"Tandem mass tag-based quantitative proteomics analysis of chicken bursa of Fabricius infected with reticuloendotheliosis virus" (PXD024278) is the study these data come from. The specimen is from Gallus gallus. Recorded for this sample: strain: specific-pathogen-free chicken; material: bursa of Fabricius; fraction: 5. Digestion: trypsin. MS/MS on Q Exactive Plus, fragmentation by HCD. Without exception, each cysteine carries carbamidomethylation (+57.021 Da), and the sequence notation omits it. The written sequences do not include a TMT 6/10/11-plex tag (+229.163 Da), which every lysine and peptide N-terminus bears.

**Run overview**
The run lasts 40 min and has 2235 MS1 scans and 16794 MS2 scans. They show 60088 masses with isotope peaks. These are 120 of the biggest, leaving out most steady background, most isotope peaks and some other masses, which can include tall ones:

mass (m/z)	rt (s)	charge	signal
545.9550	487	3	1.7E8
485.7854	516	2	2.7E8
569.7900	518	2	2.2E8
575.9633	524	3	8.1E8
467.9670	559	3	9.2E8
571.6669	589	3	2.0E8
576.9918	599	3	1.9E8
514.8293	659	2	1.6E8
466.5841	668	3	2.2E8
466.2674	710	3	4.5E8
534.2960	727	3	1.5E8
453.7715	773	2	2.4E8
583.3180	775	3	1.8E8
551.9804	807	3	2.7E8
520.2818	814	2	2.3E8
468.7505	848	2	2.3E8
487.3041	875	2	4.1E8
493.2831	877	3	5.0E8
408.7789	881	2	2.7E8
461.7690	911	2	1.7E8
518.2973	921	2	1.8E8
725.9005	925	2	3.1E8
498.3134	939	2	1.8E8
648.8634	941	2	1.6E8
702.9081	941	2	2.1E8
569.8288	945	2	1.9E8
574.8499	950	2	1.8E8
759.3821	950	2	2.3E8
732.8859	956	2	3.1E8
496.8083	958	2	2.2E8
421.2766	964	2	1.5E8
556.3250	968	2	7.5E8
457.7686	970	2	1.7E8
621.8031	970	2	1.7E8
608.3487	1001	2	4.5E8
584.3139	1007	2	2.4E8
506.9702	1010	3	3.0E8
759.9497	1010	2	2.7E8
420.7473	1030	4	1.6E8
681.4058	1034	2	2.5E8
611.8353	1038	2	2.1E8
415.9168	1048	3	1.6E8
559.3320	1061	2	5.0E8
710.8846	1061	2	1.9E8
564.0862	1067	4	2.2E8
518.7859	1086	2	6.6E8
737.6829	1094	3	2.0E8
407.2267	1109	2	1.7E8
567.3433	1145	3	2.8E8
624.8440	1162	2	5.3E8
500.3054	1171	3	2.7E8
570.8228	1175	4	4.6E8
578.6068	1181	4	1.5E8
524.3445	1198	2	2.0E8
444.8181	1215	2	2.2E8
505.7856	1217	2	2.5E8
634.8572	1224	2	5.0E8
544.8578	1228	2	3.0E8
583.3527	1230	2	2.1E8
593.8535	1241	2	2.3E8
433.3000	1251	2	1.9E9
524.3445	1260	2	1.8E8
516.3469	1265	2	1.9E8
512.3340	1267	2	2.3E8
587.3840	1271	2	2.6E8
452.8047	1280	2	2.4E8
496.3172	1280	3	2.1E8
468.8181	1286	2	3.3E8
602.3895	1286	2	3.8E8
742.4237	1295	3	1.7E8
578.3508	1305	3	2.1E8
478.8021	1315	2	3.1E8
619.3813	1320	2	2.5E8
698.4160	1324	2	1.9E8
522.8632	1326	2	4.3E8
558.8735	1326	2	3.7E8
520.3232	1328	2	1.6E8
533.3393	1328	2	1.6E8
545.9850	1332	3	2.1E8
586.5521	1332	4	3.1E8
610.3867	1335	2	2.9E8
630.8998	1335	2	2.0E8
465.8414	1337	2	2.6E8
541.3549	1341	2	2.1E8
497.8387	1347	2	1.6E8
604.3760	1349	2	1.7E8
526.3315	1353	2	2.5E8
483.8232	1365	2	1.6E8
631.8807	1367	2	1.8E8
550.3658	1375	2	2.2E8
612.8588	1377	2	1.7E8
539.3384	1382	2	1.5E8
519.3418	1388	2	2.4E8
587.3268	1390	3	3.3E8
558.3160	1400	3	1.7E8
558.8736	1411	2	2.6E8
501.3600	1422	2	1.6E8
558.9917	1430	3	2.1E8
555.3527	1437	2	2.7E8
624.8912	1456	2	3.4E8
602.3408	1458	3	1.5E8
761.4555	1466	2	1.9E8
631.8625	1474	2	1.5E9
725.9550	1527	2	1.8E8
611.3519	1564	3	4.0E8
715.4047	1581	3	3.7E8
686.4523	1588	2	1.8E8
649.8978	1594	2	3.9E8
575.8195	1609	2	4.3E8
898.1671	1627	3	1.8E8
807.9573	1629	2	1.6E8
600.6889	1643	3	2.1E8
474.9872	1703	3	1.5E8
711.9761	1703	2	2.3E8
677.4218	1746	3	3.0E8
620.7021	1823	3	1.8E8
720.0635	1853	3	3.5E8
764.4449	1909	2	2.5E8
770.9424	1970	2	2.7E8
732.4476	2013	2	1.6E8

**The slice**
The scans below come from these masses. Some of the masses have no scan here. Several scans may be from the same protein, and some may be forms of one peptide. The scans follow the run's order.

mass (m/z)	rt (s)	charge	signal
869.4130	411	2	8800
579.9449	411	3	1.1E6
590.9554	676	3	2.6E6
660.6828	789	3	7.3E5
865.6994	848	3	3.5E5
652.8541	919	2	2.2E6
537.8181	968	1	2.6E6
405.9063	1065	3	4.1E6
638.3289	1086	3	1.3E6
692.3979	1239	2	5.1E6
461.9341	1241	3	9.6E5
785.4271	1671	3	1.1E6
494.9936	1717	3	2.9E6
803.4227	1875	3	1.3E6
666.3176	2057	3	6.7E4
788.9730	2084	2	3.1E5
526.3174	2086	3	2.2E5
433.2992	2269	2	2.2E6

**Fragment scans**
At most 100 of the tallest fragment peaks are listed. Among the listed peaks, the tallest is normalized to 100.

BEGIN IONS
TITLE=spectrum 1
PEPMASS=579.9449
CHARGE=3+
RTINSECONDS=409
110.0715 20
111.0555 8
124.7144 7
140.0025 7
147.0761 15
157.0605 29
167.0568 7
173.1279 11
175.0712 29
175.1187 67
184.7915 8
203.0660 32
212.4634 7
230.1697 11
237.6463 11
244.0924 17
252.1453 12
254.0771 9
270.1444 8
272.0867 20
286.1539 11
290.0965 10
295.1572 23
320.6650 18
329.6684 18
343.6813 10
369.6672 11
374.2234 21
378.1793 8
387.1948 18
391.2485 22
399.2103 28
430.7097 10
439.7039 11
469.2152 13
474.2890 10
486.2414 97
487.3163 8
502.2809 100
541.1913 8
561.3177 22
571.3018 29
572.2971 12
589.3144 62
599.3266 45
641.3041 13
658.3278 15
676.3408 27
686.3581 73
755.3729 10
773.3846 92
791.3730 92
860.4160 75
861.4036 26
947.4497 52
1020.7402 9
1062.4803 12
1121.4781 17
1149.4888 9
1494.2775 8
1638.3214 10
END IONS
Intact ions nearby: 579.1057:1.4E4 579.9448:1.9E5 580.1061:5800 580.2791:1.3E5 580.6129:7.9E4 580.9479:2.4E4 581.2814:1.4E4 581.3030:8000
Annotation: 175.12 -> y1, 399.21 -> y3, 486.24 -> y4, 599.33 -> y5, 686.36 -> y6, 343.68 -> y6++, 773.38 -> y7, 387.19 -> y7++, 860.42 -> y8, 430.71 -> y8++, 947.45 -> y9, 1062.48 -> y10, 374.22 -> b2, 502.28 -> b3, 589.31 -> b4, 676.34 -> b5, 791.37 -> b6, 469.22 -> y4-NH3, 755.37 -> y7-H2O, 571.30 -> b4-H2O, 658.33 -> b5-H2O, 1121.48 -> b10-H2O, 474.29 -> a3, 561.32 -> a4, 147.08 -> int(SS-CO), 157.06 -> int(SS-H2O), 175.07 -> int(SS), 203.07 -> int(SD), 272.09 -> int(SSD-H2O), 290.10 -> int(SSD), 110.07 -> imm. H, 230.17 -> tag ion
Likeliest peptide: GSQSSDSSSSLSSHR
Conf.: 99%
Alternative assignments: nothing close
From: Nuclear receptor corepressor 1 (NCOR1, A0A8V1AKD2)

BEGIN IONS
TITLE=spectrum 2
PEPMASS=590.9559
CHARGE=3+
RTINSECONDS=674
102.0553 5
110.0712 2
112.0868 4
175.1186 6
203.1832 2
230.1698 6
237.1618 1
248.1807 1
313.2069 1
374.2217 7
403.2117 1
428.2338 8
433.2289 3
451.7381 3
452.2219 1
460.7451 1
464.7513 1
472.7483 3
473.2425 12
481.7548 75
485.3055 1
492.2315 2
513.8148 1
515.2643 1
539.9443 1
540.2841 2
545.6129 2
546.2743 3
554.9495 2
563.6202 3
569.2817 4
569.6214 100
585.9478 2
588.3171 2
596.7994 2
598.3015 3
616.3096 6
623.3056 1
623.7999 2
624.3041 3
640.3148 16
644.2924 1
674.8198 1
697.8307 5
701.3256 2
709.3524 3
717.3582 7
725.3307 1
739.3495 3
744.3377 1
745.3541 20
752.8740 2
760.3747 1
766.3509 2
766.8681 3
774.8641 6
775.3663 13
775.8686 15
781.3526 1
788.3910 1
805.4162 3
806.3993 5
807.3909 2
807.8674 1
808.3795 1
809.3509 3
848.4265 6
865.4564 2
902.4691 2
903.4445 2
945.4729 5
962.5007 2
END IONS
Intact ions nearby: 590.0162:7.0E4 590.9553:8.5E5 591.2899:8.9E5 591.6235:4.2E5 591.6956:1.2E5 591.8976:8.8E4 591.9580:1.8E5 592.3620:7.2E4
Annotation: no assignments
Likeliest peptide: unknown

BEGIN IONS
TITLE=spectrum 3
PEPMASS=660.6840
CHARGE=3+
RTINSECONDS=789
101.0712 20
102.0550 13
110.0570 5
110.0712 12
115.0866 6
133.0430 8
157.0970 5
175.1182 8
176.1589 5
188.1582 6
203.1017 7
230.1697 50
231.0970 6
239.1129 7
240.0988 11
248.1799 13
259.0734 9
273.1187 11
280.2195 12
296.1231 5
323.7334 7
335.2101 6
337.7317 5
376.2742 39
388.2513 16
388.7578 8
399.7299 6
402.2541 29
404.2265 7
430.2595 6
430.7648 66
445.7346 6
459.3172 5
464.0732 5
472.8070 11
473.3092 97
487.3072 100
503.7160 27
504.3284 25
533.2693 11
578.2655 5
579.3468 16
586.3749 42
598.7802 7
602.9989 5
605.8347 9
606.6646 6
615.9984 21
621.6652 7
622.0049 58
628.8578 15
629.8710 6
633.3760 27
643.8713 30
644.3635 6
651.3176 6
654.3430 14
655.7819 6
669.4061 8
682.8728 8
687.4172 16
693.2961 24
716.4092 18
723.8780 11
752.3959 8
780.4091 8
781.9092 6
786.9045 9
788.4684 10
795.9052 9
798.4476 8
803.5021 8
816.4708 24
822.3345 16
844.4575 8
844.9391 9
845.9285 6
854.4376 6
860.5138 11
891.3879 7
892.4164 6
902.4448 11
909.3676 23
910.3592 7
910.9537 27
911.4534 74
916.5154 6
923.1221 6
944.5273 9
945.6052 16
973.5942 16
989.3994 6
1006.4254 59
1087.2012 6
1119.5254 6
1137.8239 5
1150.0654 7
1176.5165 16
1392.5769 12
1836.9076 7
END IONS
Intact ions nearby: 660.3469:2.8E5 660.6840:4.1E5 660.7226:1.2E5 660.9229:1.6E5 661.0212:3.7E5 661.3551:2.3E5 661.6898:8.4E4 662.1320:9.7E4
Annotation: 376.27 -> y1, 504.33 -> y2, 633.38 -> y3, 780.41 -> y4, 487.31 -> b3, 586.37 -> b4, 687.42 -> b5, 816.47 -> b6, 944.53 -> b7, 716.41 -> y4-CH4SO, 445.73 -> y5-H2O++, 669.41 -> b5-H2O, 798.45 -> b6-H2O, 459.32 -> a3, 788.47 -> a6, 101.07 -> imm. Q, 102.06 -> imm. E, 230.17 -> tag ion
Likeliest peptide: SAVVTEQQQM(+15.99)EQK
Conf.: 90%
Alternative assignments: nothing close
From: Nuclear receptor corepressor 1 (NCOR1, A0A8V1AKD2)
Looks chimeric with: KSEGLPSECGSVRD/3 at m/z 660.35, with 533.27 -> y5, 693.30 -> y6, 803.50 -> b3, 822.33 -> y7, 909.37 -> y8, 1006.43 -> y9

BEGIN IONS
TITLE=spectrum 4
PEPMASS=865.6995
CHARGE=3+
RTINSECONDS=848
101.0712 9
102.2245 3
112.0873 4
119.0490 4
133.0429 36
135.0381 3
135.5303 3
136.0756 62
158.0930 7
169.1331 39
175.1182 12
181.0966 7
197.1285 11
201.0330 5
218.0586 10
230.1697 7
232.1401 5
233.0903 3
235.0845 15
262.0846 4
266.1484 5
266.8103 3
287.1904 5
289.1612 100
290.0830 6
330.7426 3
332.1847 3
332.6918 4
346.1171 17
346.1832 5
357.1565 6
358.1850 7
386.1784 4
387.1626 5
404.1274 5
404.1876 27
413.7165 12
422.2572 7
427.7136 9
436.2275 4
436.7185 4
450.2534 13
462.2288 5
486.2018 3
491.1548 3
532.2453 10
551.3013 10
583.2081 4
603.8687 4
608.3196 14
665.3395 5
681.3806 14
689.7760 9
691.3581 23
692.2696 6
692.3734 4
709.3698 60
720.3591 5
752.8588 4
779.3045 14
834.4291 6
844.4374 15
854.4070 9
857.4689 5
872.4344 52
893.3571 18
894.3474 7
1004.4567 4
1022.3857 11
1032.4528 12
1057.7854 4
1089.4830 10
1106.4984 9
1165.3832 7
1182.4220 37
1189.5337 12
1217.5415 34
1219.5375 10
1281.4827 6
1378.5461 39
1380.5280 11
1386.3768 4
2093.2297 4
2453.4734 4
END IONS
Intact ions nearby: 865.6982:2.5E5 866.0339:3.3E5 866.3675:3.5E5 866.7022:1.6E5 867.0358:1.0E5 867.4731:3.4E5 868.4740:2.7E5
Annotation: 175.12 -> y1, 232.14 -> y2, 289.16 -> y3, 404.19 -> y4, 532.25 -> y5, 692.27 -> y6, 779.30 -> y7, 893.36 -> y8, 1022.39 -> y9, 1182.42 -> y10, 1281.48 -> y11, 1378.55 -> y12, 689.78 -> y12++, 287.19 -> b1, 450.25 -> b2, 551.30 -> b3, 608.32 -> b4, 709.37 -> b5, 872.43 -> b6, 1032.45 -> b7, 1089.48 -> b8, 1217.54 -> b9, 158.09 -> y1-NH3, 386.18 -> y4-H2O, 387.16 -> y4-NH3, 691.36 -> b5-H2O, 422.26 -> a2, 844.44 -> a6, 169.13 -> int(PV-CO), 197.13 -> int(PV), 218.06 -> int(CG), 346.12 -> int(CGQ), 357.16 -> int(PVC), 486.20 -> int(PVCE), 491.15 -> int(CENS), 101.07 -> imm. Q, 112.09 -> imm. R-NH3, 133.04 -> imm. C(cam), 136.08 -> imm. Y, 230.17 -> tag ion
Likeliest peptide: GYTGTYCGQPVCENSCQN(+0.98)GGR
Conf.: 99%
Alternative assignments: nothing close
From: Fibrillin 2 (A0A8V1AHK9)

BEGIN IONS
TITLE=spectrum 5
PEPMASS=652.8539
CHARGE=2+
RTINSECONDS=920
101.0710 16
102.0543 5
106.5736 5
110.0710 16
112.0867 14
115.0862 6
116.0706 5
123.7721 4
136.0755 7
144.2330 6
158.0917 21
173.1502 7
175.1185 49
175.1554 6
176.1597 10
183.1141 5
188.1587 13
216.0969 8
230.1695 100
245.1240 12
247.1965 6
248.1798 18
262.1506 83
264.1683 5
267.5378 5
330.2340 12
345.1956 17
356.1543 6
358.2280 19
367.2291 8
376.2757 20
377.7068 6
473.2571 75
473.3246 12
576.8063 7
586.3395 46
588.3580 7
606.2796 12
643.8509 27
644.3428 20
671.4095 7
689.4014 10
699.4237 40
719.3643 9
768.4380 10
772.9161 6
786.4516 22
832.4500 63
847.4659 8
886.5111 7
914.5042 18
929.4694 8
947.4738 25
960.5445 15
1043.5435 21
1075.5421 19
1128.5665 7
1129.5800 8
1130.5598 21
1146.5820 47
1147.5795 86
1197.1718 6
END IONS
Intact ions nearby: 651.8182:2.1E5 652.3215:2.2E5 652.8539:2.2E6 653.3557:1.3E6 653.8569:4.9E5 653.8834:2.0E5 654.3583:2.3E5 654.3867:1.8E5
Annotation: 175.12 -> y1, 262.15 -> y2, 606.28 -> y5, 719.36 -> y6, 832.45 -> y7, 947.47 -> y8, 358.23 -> b1, 473.26 -> b2, 586.34 -> b3, 699.42 -> b4, 786.45 -> b5, 914.50 -> b6, 1043.54 -> b7, 158.09 -> y1-NH3, 245.12 -> y2-NH3, 929.47 -> y8-H2O, 768.44 -> b5-H2O, 330.23 -> a1, 886.51 -> a6, 643.85 -> precursor-H2O++, 644.34 -> precursor-NH3++, 216.10 -> int(SQ), 101.07 -> imm. Q, 102.05 -> imm. E, 112.09 -> imm. R-NH3, 230.17 -> tag ion
Likeliest peptide: QDLLSQESR
Conf.: 99%
Alternative assignments: nothing close
From: Nuclear receptor corepressor 1 (NCOR1, A0A8V1AKD2)

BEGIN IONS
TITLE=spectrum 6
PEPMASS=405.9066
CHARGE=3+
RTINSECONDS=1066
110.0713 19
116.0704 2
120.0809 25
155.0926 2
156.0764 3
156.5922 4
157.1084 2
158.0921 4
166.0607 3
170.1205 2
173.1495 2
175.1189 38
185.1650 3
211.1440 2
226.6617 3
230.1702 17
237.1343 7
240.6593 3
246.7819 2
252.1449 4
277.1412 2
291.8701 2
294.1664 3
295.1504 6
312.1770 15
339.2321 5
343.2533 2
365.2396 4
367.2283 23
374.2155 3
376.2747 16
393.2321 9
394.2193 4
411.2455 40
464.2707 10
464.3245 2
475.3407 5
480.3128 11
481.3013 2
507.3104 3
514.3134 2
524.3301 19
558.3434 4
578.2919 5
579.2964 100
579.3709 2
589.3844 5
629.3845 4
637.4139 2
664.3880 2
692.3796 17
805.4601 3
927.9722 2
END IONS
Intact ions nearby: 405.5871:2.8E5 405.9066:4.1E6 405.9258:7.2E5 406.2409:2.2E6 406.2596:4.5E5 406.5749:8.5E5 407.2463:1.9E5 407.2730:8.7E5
Annotation: 175.12 -> y1, 312.18 -> y2, 156.59 -> y2++, 411.25 -> y3, 524.33 -> y4, 637.41 -> y5, 393.23 -> b1, 464.27 -> b2, 579.30 -> b3, 692.38 -> b4, 805.46 -> b5, 157.11 -> y1-H2O, 158.09 -> y1-NH3, 294.17 -> y2-H2O, 295.15 -> y2-NH3, 394.22 -> y3-NH3, 365.24 -> a1, 664.39 -> a4, 237.13 -> int(VH), 110.07 -> imm. H, 230.17 -> tag ion
Likeliest peptide: YADIIVHR
Conf.: 99%
Alternative assignments: nothing close
From: DIS3-like exonuclease 1 (DIS3L, A0A8V0Z3V0)

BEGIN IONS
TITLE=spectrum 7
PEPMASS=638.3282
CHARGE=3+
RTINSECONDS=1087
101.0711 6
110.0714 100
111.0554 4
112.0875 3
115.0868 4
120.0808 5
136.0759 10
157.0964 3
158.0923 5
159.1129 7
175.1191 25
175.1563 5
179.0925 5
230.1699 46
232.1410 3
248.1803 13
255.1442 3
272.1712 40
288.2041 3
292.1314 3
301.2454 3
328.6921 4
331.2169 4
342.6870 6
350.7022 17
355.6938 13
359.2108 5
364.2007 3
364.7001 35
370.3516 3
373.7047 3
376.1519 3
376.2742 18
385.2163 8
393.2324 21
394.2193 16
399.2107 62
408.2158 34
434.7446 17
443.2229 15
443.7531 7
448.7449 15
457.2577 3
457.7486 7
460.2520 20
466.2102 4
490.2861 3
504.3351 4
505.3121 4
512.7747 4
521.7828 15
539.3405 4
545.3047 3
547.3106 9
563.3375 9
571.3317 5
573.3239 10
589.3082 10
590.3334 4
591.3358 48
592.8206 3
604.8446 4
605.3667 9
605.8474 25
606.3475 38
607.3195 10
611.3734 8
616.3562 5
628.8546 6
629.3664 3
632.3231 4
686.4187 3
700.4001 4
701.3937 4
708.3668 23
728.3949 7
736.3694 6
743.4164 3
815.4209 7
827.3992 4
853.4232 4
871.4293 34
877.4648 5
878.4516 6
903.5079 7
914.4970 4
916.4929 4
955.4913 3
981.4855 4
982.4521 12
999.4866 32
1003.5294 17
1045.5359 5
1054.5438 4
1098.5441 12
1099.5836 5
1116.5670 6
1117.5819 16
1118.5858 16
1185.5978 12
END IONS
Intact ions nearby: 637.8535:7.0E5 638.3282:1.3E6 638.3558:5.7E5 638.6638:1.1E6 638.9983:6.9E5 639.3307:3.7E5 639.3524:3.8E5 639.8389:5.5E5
Annotation: 175.12 -> y1, 460.25 -> y4, 607.32 -> y5, 708.37 -> y6, 871.43 -> y7, 999.49 -> y8, 1098.54 -> y9, 1185.60 -> y10, 393.23 -> b1, 490.29 -> b2, 591.34 -> b3, 728.39 -> b4, 364.70 -> b4++, 815.42 -> b5, 408.22 -> b5++, 914.50 -> b6, 457.75 -> b6++, 521.78 -> b7++, 158.09 -> y1-NH3, 443.22 -> y4-NH3, 589.31 -> y5-H2O, 853.42 -> y7-H2O, 981.49 -> y8-H2O, 982.45 -> y8-NH3, 573.32 -> b3-H2O, 355.69 -> b4-H2O++, 399.21 -> b5-H2O++, 448.74 -> b6-H2O++, 512.77 -> b7-H2O++, 563.34 -> a3, 700.40 -> a4, 632.32 -> precursor-H2O+++, 292.13 -> int(QY), 101.07 -> imm. Q, 110.07 -> imm. H, 112.09 -> imm. R-NH3, 120.08 -> imm. F, 136.08 -> imm. Y, 230.17 -> tag ion
Likeliest peptide: YPTHSVQYTFPSTR
Conf.: 99%
Alternative assignments: nothing close
From: Nuclear receptor corepressor 1 (NCOR1, A0A8V1AKD2)

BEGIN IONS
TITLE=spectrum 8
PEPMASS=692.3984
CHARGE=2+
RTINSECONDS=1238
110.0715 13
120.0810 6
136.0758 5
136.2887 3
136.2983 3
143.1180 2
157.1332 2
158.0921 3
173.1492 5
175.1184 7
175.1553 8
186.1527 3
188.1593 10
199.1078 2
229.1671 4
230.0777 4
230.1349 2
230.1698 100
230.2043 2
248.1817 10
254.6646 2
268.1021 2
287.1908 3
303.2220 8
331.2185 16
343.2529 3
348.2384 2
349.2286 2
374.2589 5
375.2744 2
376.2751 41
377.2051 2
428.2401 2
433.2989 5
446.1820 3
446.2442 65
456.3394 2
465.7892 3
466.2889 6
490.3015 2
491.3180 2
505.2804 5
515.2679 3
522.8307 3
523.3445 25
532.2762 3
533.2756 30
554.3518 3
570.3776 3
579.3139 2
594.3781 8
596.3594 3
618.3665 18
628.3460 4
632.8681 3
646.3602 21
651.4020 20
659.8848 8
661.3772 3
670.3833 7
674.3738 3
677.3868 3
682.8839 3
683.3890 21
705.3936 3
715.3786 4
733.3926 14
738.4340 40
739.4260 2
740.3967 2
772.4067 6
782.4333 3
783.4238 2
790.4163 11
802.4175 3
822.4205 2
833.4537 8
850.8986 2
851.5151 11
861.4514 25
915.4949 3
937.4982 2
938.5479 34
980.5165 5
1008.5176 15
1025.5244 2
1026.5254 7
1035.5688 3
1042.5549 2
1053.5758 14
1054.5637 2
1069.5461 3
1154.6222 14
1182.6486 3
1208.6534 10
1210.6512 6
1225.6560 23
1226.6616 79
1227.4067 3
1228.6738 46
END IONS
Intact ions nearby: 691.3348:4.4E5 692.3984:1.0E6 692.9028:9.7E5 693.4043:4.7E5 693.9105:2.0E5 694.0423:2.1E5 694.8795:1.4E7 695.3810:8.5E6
Annotation: 376.28 -> y1, 523.34 -> y2, 594.38 -> y3, 651.40 -> y4, 738.43 -> y5, 851.52 -> y6, 938.55 -> y7, 1053.58 -> y8, 331.22 -> b1, 446.24 -> b2, 533.28 -> b3, 646.36 -> b4, 733.39 -> b5, 790.42 -> b6, 861.45 -> b7, 1008.52 -> b8, 1035.57 -> y8-H2O, 515.27 -> b3-H2O, 628.35 -> b4-H2O, 715.38 -> b5-H2O, 772.41 -> b6-H2O, 303.22 -> a1, 505.28 -> a3, 618.37 -> a4, 705.39 -> a5, 833.45 -> a7, 683.39 -> precursor-H2O++, 120.08 -> imm. F, 230.17 -> tag ion
Likeliest peptide: TDSISGAFK
Conf.: 99%
Alternative assignments: nothing close
From: Lumican (LUM, P51890)

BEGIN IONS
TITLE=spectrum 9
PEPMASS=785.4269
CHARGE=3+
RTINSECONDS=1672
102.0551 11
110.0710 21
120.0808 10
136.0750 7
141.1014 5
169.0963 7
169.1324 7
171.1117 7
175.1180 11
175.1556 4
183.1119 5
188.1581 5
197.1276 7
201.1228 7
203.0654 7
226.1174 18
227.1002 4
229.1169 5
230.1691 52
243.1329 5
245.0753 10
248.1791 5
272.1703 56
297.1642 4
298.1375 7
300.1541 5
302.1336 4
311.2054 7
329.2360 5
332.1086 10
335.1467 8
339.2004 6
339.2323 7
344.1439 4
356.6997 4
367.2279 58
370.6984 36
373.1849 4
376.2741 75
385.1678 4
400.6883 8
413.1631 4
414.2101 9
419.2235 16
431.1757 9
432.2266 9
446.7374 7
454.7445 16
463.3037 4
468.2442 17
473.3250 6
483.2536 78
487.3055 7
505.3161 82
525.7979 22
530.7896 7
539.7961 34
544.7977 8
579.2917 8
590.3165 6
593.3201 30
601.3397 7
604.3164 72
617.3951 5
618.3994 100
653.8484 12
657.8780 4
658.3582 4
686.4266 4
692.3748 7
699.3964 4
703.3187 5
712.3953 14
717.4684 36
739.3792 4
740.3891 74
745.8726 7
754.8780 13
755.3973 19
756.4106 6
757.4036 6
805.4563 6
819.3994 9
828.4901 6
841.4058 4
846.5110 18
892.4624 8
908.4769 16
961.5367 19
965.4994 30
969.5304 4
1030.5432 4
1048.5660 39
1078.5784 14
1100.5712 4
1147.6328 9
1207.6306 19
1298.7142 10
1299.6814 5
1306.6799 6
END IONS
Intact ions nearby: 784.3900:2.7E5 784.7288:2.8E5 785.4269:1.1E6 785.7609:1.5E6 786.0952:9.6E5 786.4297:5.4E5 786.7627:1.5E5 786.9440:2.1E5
Annotation: 376.27 -> y1, 505.32 -> y2, 618.40 -> y3, 717.47 -> y4, 846.51 -> y5, 961.54 -> y6, 1048.57 -> y7, 1147.63 -> y8, 367.23 -> b1, 593.32 -> b3, 297.16 -> b3++, 740.39 -> b4, 370.70 -> b4++, 419.22 -> b5++, 908.48 -> b6, 454.74 -> b6++, 965.50 -> b7, 483.25 -> b7++, 1078.58 -> b8, 539.80 -> b8++, 1207.63 -> b9, 604.32 -> b9++, 653.85 -> b10++, 754.88 -> b12++, 819.40 -> b13++, 487.31 -> y2-H2O, 530.79 -> b8-H2O++, 745.87 -> b12-H2O++, 339.23 -> a1, 712.40 -> a4, 141.10 -> int(PA-CO), 169.10 -> int(PA), 171.11 -> int(GL), 201.12 -> int(EV-CO), 203.07 -> int(SD), 226.12 -> int(PAG), 227.10 -> int(PE), 229.12 -> int(EV), 243.13 -> int(LE), 245.08 -> int(DE), 300.15 -> int(GLE), 302.13 -> int(VSD), 332.11 -> int(SDE), 339.20 -> int(PAGL), 344.14 -> int(DEV), 373.18 -> int(FPAG), 431.18 -> int(EVSD), 468.24 -> int(PAGLE), 102.06 -> imm. E, 110.07 -> imm. H, 120.08 -> imm. F, 230.17 -> tag ion
Likeliest peptide: HPEFPAGLEVSDEVLEK
Conf.: 99%
Alternative assignments: nothing close
From: Huntingtin-interacting protein 1-related protein (HIP1R, A0A8V1A8T3)

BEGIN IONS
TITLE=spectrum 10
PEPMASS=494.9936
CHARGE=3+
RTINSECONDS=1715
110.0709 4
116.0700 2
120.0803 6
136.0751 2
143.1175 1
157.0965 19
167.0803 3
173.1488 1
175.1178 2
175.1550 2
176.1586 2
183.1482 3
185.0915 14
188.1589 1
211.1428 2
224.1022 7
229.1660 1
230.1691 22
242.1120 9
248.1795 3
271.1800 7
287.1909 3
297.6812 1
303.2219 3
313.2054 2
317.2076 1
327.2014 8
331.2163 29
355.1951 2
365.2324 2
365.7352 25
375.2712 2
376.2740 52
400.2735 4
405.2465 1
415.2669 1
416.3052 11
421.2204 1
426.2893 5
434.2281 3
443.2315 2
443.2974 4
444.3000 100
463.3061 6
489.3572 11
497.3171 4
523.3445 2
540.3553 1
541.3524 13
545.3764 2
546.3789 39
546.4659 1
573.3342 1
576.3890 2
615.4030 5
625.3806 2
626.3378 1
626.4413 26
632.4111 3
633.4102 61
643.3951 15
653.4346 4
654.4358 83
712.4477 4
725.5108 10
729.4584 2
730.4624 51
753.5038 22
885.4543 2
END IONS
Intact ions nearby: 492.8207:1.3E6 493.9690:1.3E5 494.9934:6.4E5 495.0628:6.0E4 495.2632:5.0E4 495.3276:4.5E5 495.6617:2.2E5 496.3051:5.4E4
Annotation: 376.27 -> y1, 489.36 -> y2, 546.38 -> y3, 633.41 -> y4, 317.21 -> y4++, 730.46 -> y5, 365.74 -> y5++, 415.27 -> y6++, 331.22 -> b1, 444.30 -> b2, 541.35 -> b3, 654.44 -> b4, 753.50 -> b5, 615.40 -> y4-H2O, 712.45 -> y5-H2O, 426.29 -> b2-H2O, 523.34 -> b3-H2O, 303.22 -> a1, 416.31 -> a2, 626.44 -> a4, 725.51 -> a5, 157.10 -> int(PS-CO), 167.08 -> int(PS-H2O), 183.15 -> int(IP-CO), 185.09 -> int(PS), 211.14 -> int(IP), 224.10 -> int(PSG-H2O), 242.11 -> int(PSG), 355.20 -> int(PSGI), 230.17 -> tag ion
Likeliest peptide: TIPIVPSGIK
Conf.: 99%
Alternative assignments: nothing close
From: Lumican (LUM, P51890)

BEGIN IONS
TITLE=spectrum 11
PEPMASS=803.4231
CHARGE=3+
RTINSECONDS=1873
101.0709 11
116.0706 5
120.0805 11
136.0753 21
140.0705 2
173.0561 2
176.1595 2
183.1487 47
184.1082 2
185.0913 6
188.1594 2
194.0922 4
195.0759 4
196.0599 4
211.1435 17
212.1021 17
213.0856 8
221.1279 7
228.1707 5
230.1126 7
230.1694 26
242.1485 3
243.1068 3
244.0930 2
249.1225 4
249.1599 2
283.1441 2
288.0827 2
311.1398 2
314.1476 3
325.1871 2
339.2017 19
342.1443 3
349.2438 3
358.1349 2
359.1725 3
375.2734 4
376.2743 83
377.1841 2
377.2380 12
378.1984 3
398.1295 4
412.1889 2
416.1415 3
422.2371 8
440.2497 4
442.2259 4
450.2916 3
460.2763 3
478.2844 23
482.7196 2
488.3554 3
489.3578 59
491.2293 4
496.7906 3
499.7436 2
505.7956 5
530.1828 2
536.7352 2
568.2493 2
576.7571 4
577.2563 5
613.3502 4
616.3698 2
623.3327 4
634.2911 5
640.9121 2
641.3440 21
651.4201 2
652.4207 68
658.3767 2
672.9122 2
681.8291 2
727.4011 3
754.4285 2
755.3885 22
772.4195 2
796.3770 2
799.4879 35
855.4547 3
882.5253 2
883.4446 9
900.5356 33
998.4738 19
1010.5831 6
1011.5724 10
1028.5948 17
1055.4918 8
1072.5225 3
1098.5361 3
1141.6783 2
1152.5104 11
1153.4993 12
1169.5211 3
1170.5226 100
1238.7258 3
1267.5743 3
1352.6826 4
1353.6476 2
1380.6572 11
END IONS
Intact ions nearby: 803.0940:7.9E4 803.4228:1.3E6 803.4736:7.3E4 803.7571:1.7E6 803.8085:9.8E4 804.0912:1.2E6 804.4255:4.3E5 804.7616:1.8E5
Annotation: 376.27 -> y1, 489.36 -> y2, 652.42 -> y3, 799.49 -> y4, 900.54 -> y5, 1028.59 -> y6, 1141.68 -> y7, 1238.73 -> y8, 377.24 -> b1, 478.28 -> b2, 641.34 -> b3, 755.39 -> b4, 883.44 -> b5, 998.47 -> b6, 1055.49 -> b7, 1170.52 -> b8, 1267.57 -> b9, 1380.66 -> b10, 882.53 -> y5-H2O, 1010.58 -> y6-H2O, 1011.57 -> y6-NH3, 505.80 -> y6-H2O++, 460.28 -> b2-H2O, 623.33 -> b3-H2O, 1152.51 -> b8-H2O, 1153.50 -> b8-NH3, 349.24 -> a1, 450.29 -> a2, 613.35 -> a3, 855.45 -> a5, 173.06 -> int(DG), 183.15 -> int(PI-CO), 185.09 -> int(DP-CO), 211.14 -> int(PI), 212.10 -> int(QT-H2O), 213.09 -> int(DP), 221.13 -> int(TF-CO), 230.11 -> int(QT), 242.15 -> int(IQ), 243.11 -> int(NQ), 244.09 -> int(QD), 249.12 -> int(TF), 283.14 -> int(FY-CO), 288.08 -> int(DGD), 311.14 -> int(FY), 339.20 -> int(PIQ), 358.13 -> int(NQD), 416.14 -> int(QDGD), 440.25 -> int(PIQT), 101.07 -> imm. Q, 120.08 -> imm. F, 136.08 -> imm. Y, 230.17 -> tag ion
Likeliest peptide: FTYNQDGDPIQTFYIK
Conf.: 99%
Alternative assignments: nothing close
From: Sad1 and UNC84 domain containing 2 (SUN2, A0A8V0YMK5)

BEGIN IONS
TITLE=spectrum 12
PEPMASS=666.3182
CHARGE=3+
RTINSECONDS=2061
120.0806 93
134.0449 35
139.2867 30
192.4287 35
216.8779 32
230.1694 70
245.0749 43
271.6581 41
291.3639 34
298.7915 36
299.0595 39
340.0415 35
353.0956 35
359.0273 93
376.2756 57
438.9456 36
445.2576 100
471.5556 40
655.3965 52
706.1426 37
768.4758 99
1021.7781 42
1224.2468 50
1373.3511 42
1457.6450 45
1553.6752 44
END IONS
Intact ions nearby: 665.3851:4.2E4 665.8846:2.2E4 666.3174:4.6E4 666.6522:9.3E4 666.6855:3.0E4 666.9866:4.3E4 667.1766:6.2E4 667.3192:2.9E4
Annotation: 134.04 -> y1, 445.26 -> b2, 655.40 -> b4, 768.48 -> b5, 245.07 -> y2-H2O, 120.08 -> imm. F, 230.17 -> tag ion
Likeliest peptide: TNPLLFLCSTNEDED
Conf.: 80%
Alternative assignments: other (20%)
From: Protein SHQ1 homolog (SHQ1, A0A8V0ZCP4), if the peptide is right

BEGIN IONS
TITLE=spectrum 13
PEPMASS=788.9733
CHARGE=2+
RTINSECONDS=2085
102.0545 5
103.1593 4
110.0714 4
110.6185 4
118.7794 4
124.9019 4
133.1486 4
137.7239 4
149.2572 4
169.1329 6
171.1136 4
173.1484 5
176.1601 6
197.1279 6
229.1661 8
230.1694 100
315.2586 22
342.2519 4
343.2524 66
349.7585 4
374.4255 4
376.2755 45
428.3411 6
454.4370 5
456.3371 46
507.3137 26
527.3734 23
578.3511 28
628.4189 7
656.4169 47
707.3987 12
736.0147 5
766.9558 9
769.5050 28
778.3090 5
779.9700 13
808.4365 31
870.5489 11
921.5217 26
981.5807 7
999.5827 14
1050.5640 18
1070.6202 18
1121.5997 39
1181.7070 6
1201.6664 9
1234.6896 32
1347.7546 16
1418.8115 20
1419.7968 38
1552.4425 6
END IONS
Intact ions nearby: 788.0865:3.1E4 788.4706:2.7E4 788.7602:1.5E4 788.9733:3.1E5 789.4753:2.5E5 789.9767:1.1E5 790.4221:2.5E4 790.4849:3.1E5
Annotation: 376.28 -> y1, 507.31 -> y2, 578.35 -> y3, 707.40 -> y4, 808.44 -> y5, 921.52 -> y6, 1050.56 -> y7, 1121.60 -> y8, 1234.69 -> y9, 343.25 -> b1, 456.34 -> b2, 527.37 -> b3, 656.42 -> b4, 769.51 -> b5, 870.55 -> b6, 999.58 -> b7, 1070.62 -> b8, 1201.67 -> b9, 981.58 -> b7-H2O, 315.26 -> a1, 428.34 -> a2, 628.42 -> a4, 779.97 -> precursor-H2O++, 102.05 -> imm. E, 230.17 -> tag ion
Likeliest peptide: LLAELTEAMK
Conf.: 99%
Alternative assignments: nothing close
From: Optineurin (OPTN, Q90Z16)

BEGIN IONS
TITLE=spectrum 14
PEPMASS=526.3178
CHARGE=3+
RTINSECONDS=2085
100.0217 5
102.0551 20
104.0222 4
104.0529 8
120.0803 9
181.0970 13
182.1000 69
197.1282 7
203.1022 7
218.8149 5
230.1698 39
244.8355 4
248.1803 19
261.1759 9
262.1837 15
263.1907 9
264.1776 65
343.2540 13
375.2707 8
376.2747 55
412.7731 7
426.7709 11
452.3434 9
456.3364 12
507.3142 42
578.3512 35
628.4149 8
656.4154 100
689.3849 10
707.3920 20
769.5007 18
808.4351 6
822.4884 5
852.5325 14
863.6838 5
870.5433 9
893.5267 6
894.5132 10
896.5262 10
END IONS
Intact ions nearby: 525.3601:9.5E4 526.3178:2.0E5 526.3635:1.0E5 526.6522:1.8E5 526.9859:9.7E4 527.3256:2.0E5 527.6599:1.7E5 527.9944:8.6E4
Same neutral mass as scan 13, in a different charge state and at about the same time. The peaks in common include scan 13's b4, b5, b6, y1, y2, y3, y4 and y5.
Annotation: 376.27 -> y1, 507.31 -> y2, 578.35 -> y3, 707.39 -> y4, 808.44 -> y5, 343.25 -> b1, 456.34 -> b2, 656.42 -> b4, 769.50 -> b5, 870.54 -> b6, 689.38 -> y4-H2O, 852.53 -> b6-H2O, 102.06 -> imm. E, 104.05 -> imm. M, 230.17 -> tag ion
Likeliest peptide: LLAELTEAMK
Conf.: 99%
Alternative assignments: nothing close
From: Optineurin (OPTN, Q90Z16)

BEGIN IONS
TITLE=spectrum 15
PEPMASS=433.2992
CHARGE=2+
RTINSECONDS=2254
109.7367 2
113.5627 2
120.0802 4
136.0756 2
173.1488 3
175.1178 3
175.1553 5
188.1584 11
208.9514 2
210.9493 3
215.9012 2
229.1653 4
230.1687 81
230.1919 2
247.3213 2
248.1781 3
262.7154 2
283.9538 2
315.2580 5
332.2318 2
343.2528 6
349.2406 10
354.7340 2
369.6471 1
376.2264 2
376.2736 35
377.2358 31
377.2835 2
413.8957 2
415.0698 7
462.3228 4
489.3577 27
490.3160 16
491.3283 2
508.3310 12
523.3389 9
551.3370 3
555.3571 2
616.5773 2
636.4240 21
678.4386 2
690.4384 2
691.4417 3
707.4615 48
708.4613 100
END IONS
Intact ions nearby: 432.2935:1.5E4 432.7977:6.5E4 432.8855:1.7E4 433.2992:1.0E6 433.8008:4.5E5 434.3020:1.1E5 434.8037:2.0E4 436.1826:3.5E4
Annotation: no assignments
Likeliest peptide: no confident match

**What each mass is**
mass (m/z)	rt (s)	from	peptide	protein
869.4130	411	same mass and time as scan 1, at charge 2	GSQSSDSSSSLSSHR	NCOR1
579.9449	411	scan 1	GSQSSDSSSSLSSHR	NCOR1
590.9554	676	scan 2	not assigned	-
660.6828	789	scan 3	SAVVTEQQQM(+15.99)EQK	NCOR1
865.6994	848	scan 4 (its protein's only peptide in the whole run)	GYTGTYCGQPVCENSCQN(+0.98)GGR	Fibrillin 2 (A0A8V1AHK9) (rests on one peptide)
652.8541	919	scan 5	QDLLSQESR	NCOR1
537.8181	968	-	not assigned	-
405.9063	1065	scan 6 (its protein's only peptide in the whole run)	YADIIVHR	DIS3L (rests on one peptide)
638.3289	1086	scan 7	YPTHSVQYTFPSTR	NCOR1
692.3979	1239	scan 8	TDSISGAFK	LUM
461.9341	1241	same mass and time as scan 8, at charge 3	TDSISGAFK	LUM
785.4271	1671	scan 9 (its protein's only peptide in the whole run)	HPEFPAGLEVSDEVLEK	HIP1R (rests on one peptide)
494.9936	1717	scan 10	TIPIVPSGIK	LUM
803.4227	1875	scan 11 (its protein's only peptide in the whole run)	FTYNQDGDPIQTFYIK	SUN2 (rests on one peptide)
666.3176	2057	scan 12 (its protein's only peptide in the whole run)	TNPLLFLCSTNEDED (uncertain)	SHQ1, if the peptide is right (rests on one peptide)
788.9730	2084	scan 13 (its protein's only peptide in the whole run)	LLAELTEAMK	OPTN (rests on one peptide)
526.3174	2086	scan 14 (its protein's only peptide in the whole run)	LLAELTEAMK	OPTN (rests on one peptide)
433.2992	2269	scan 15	not assigned	-

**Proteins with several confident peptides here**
- Scans 1, 3, 5 and 7: 4 peptides of Nuclear receptor corepressor 1 (NCOR1, A0A8V1AKD2). These scans cover residues 38-51, 1452-1460, 1969-1981 and 2064-2078 of its 2553 residues.
- Scans 8 and 10: 2 peptides of Lumican (LUM, P51890). These scans cover residues 63-72 and 178-186 of its 343 residues.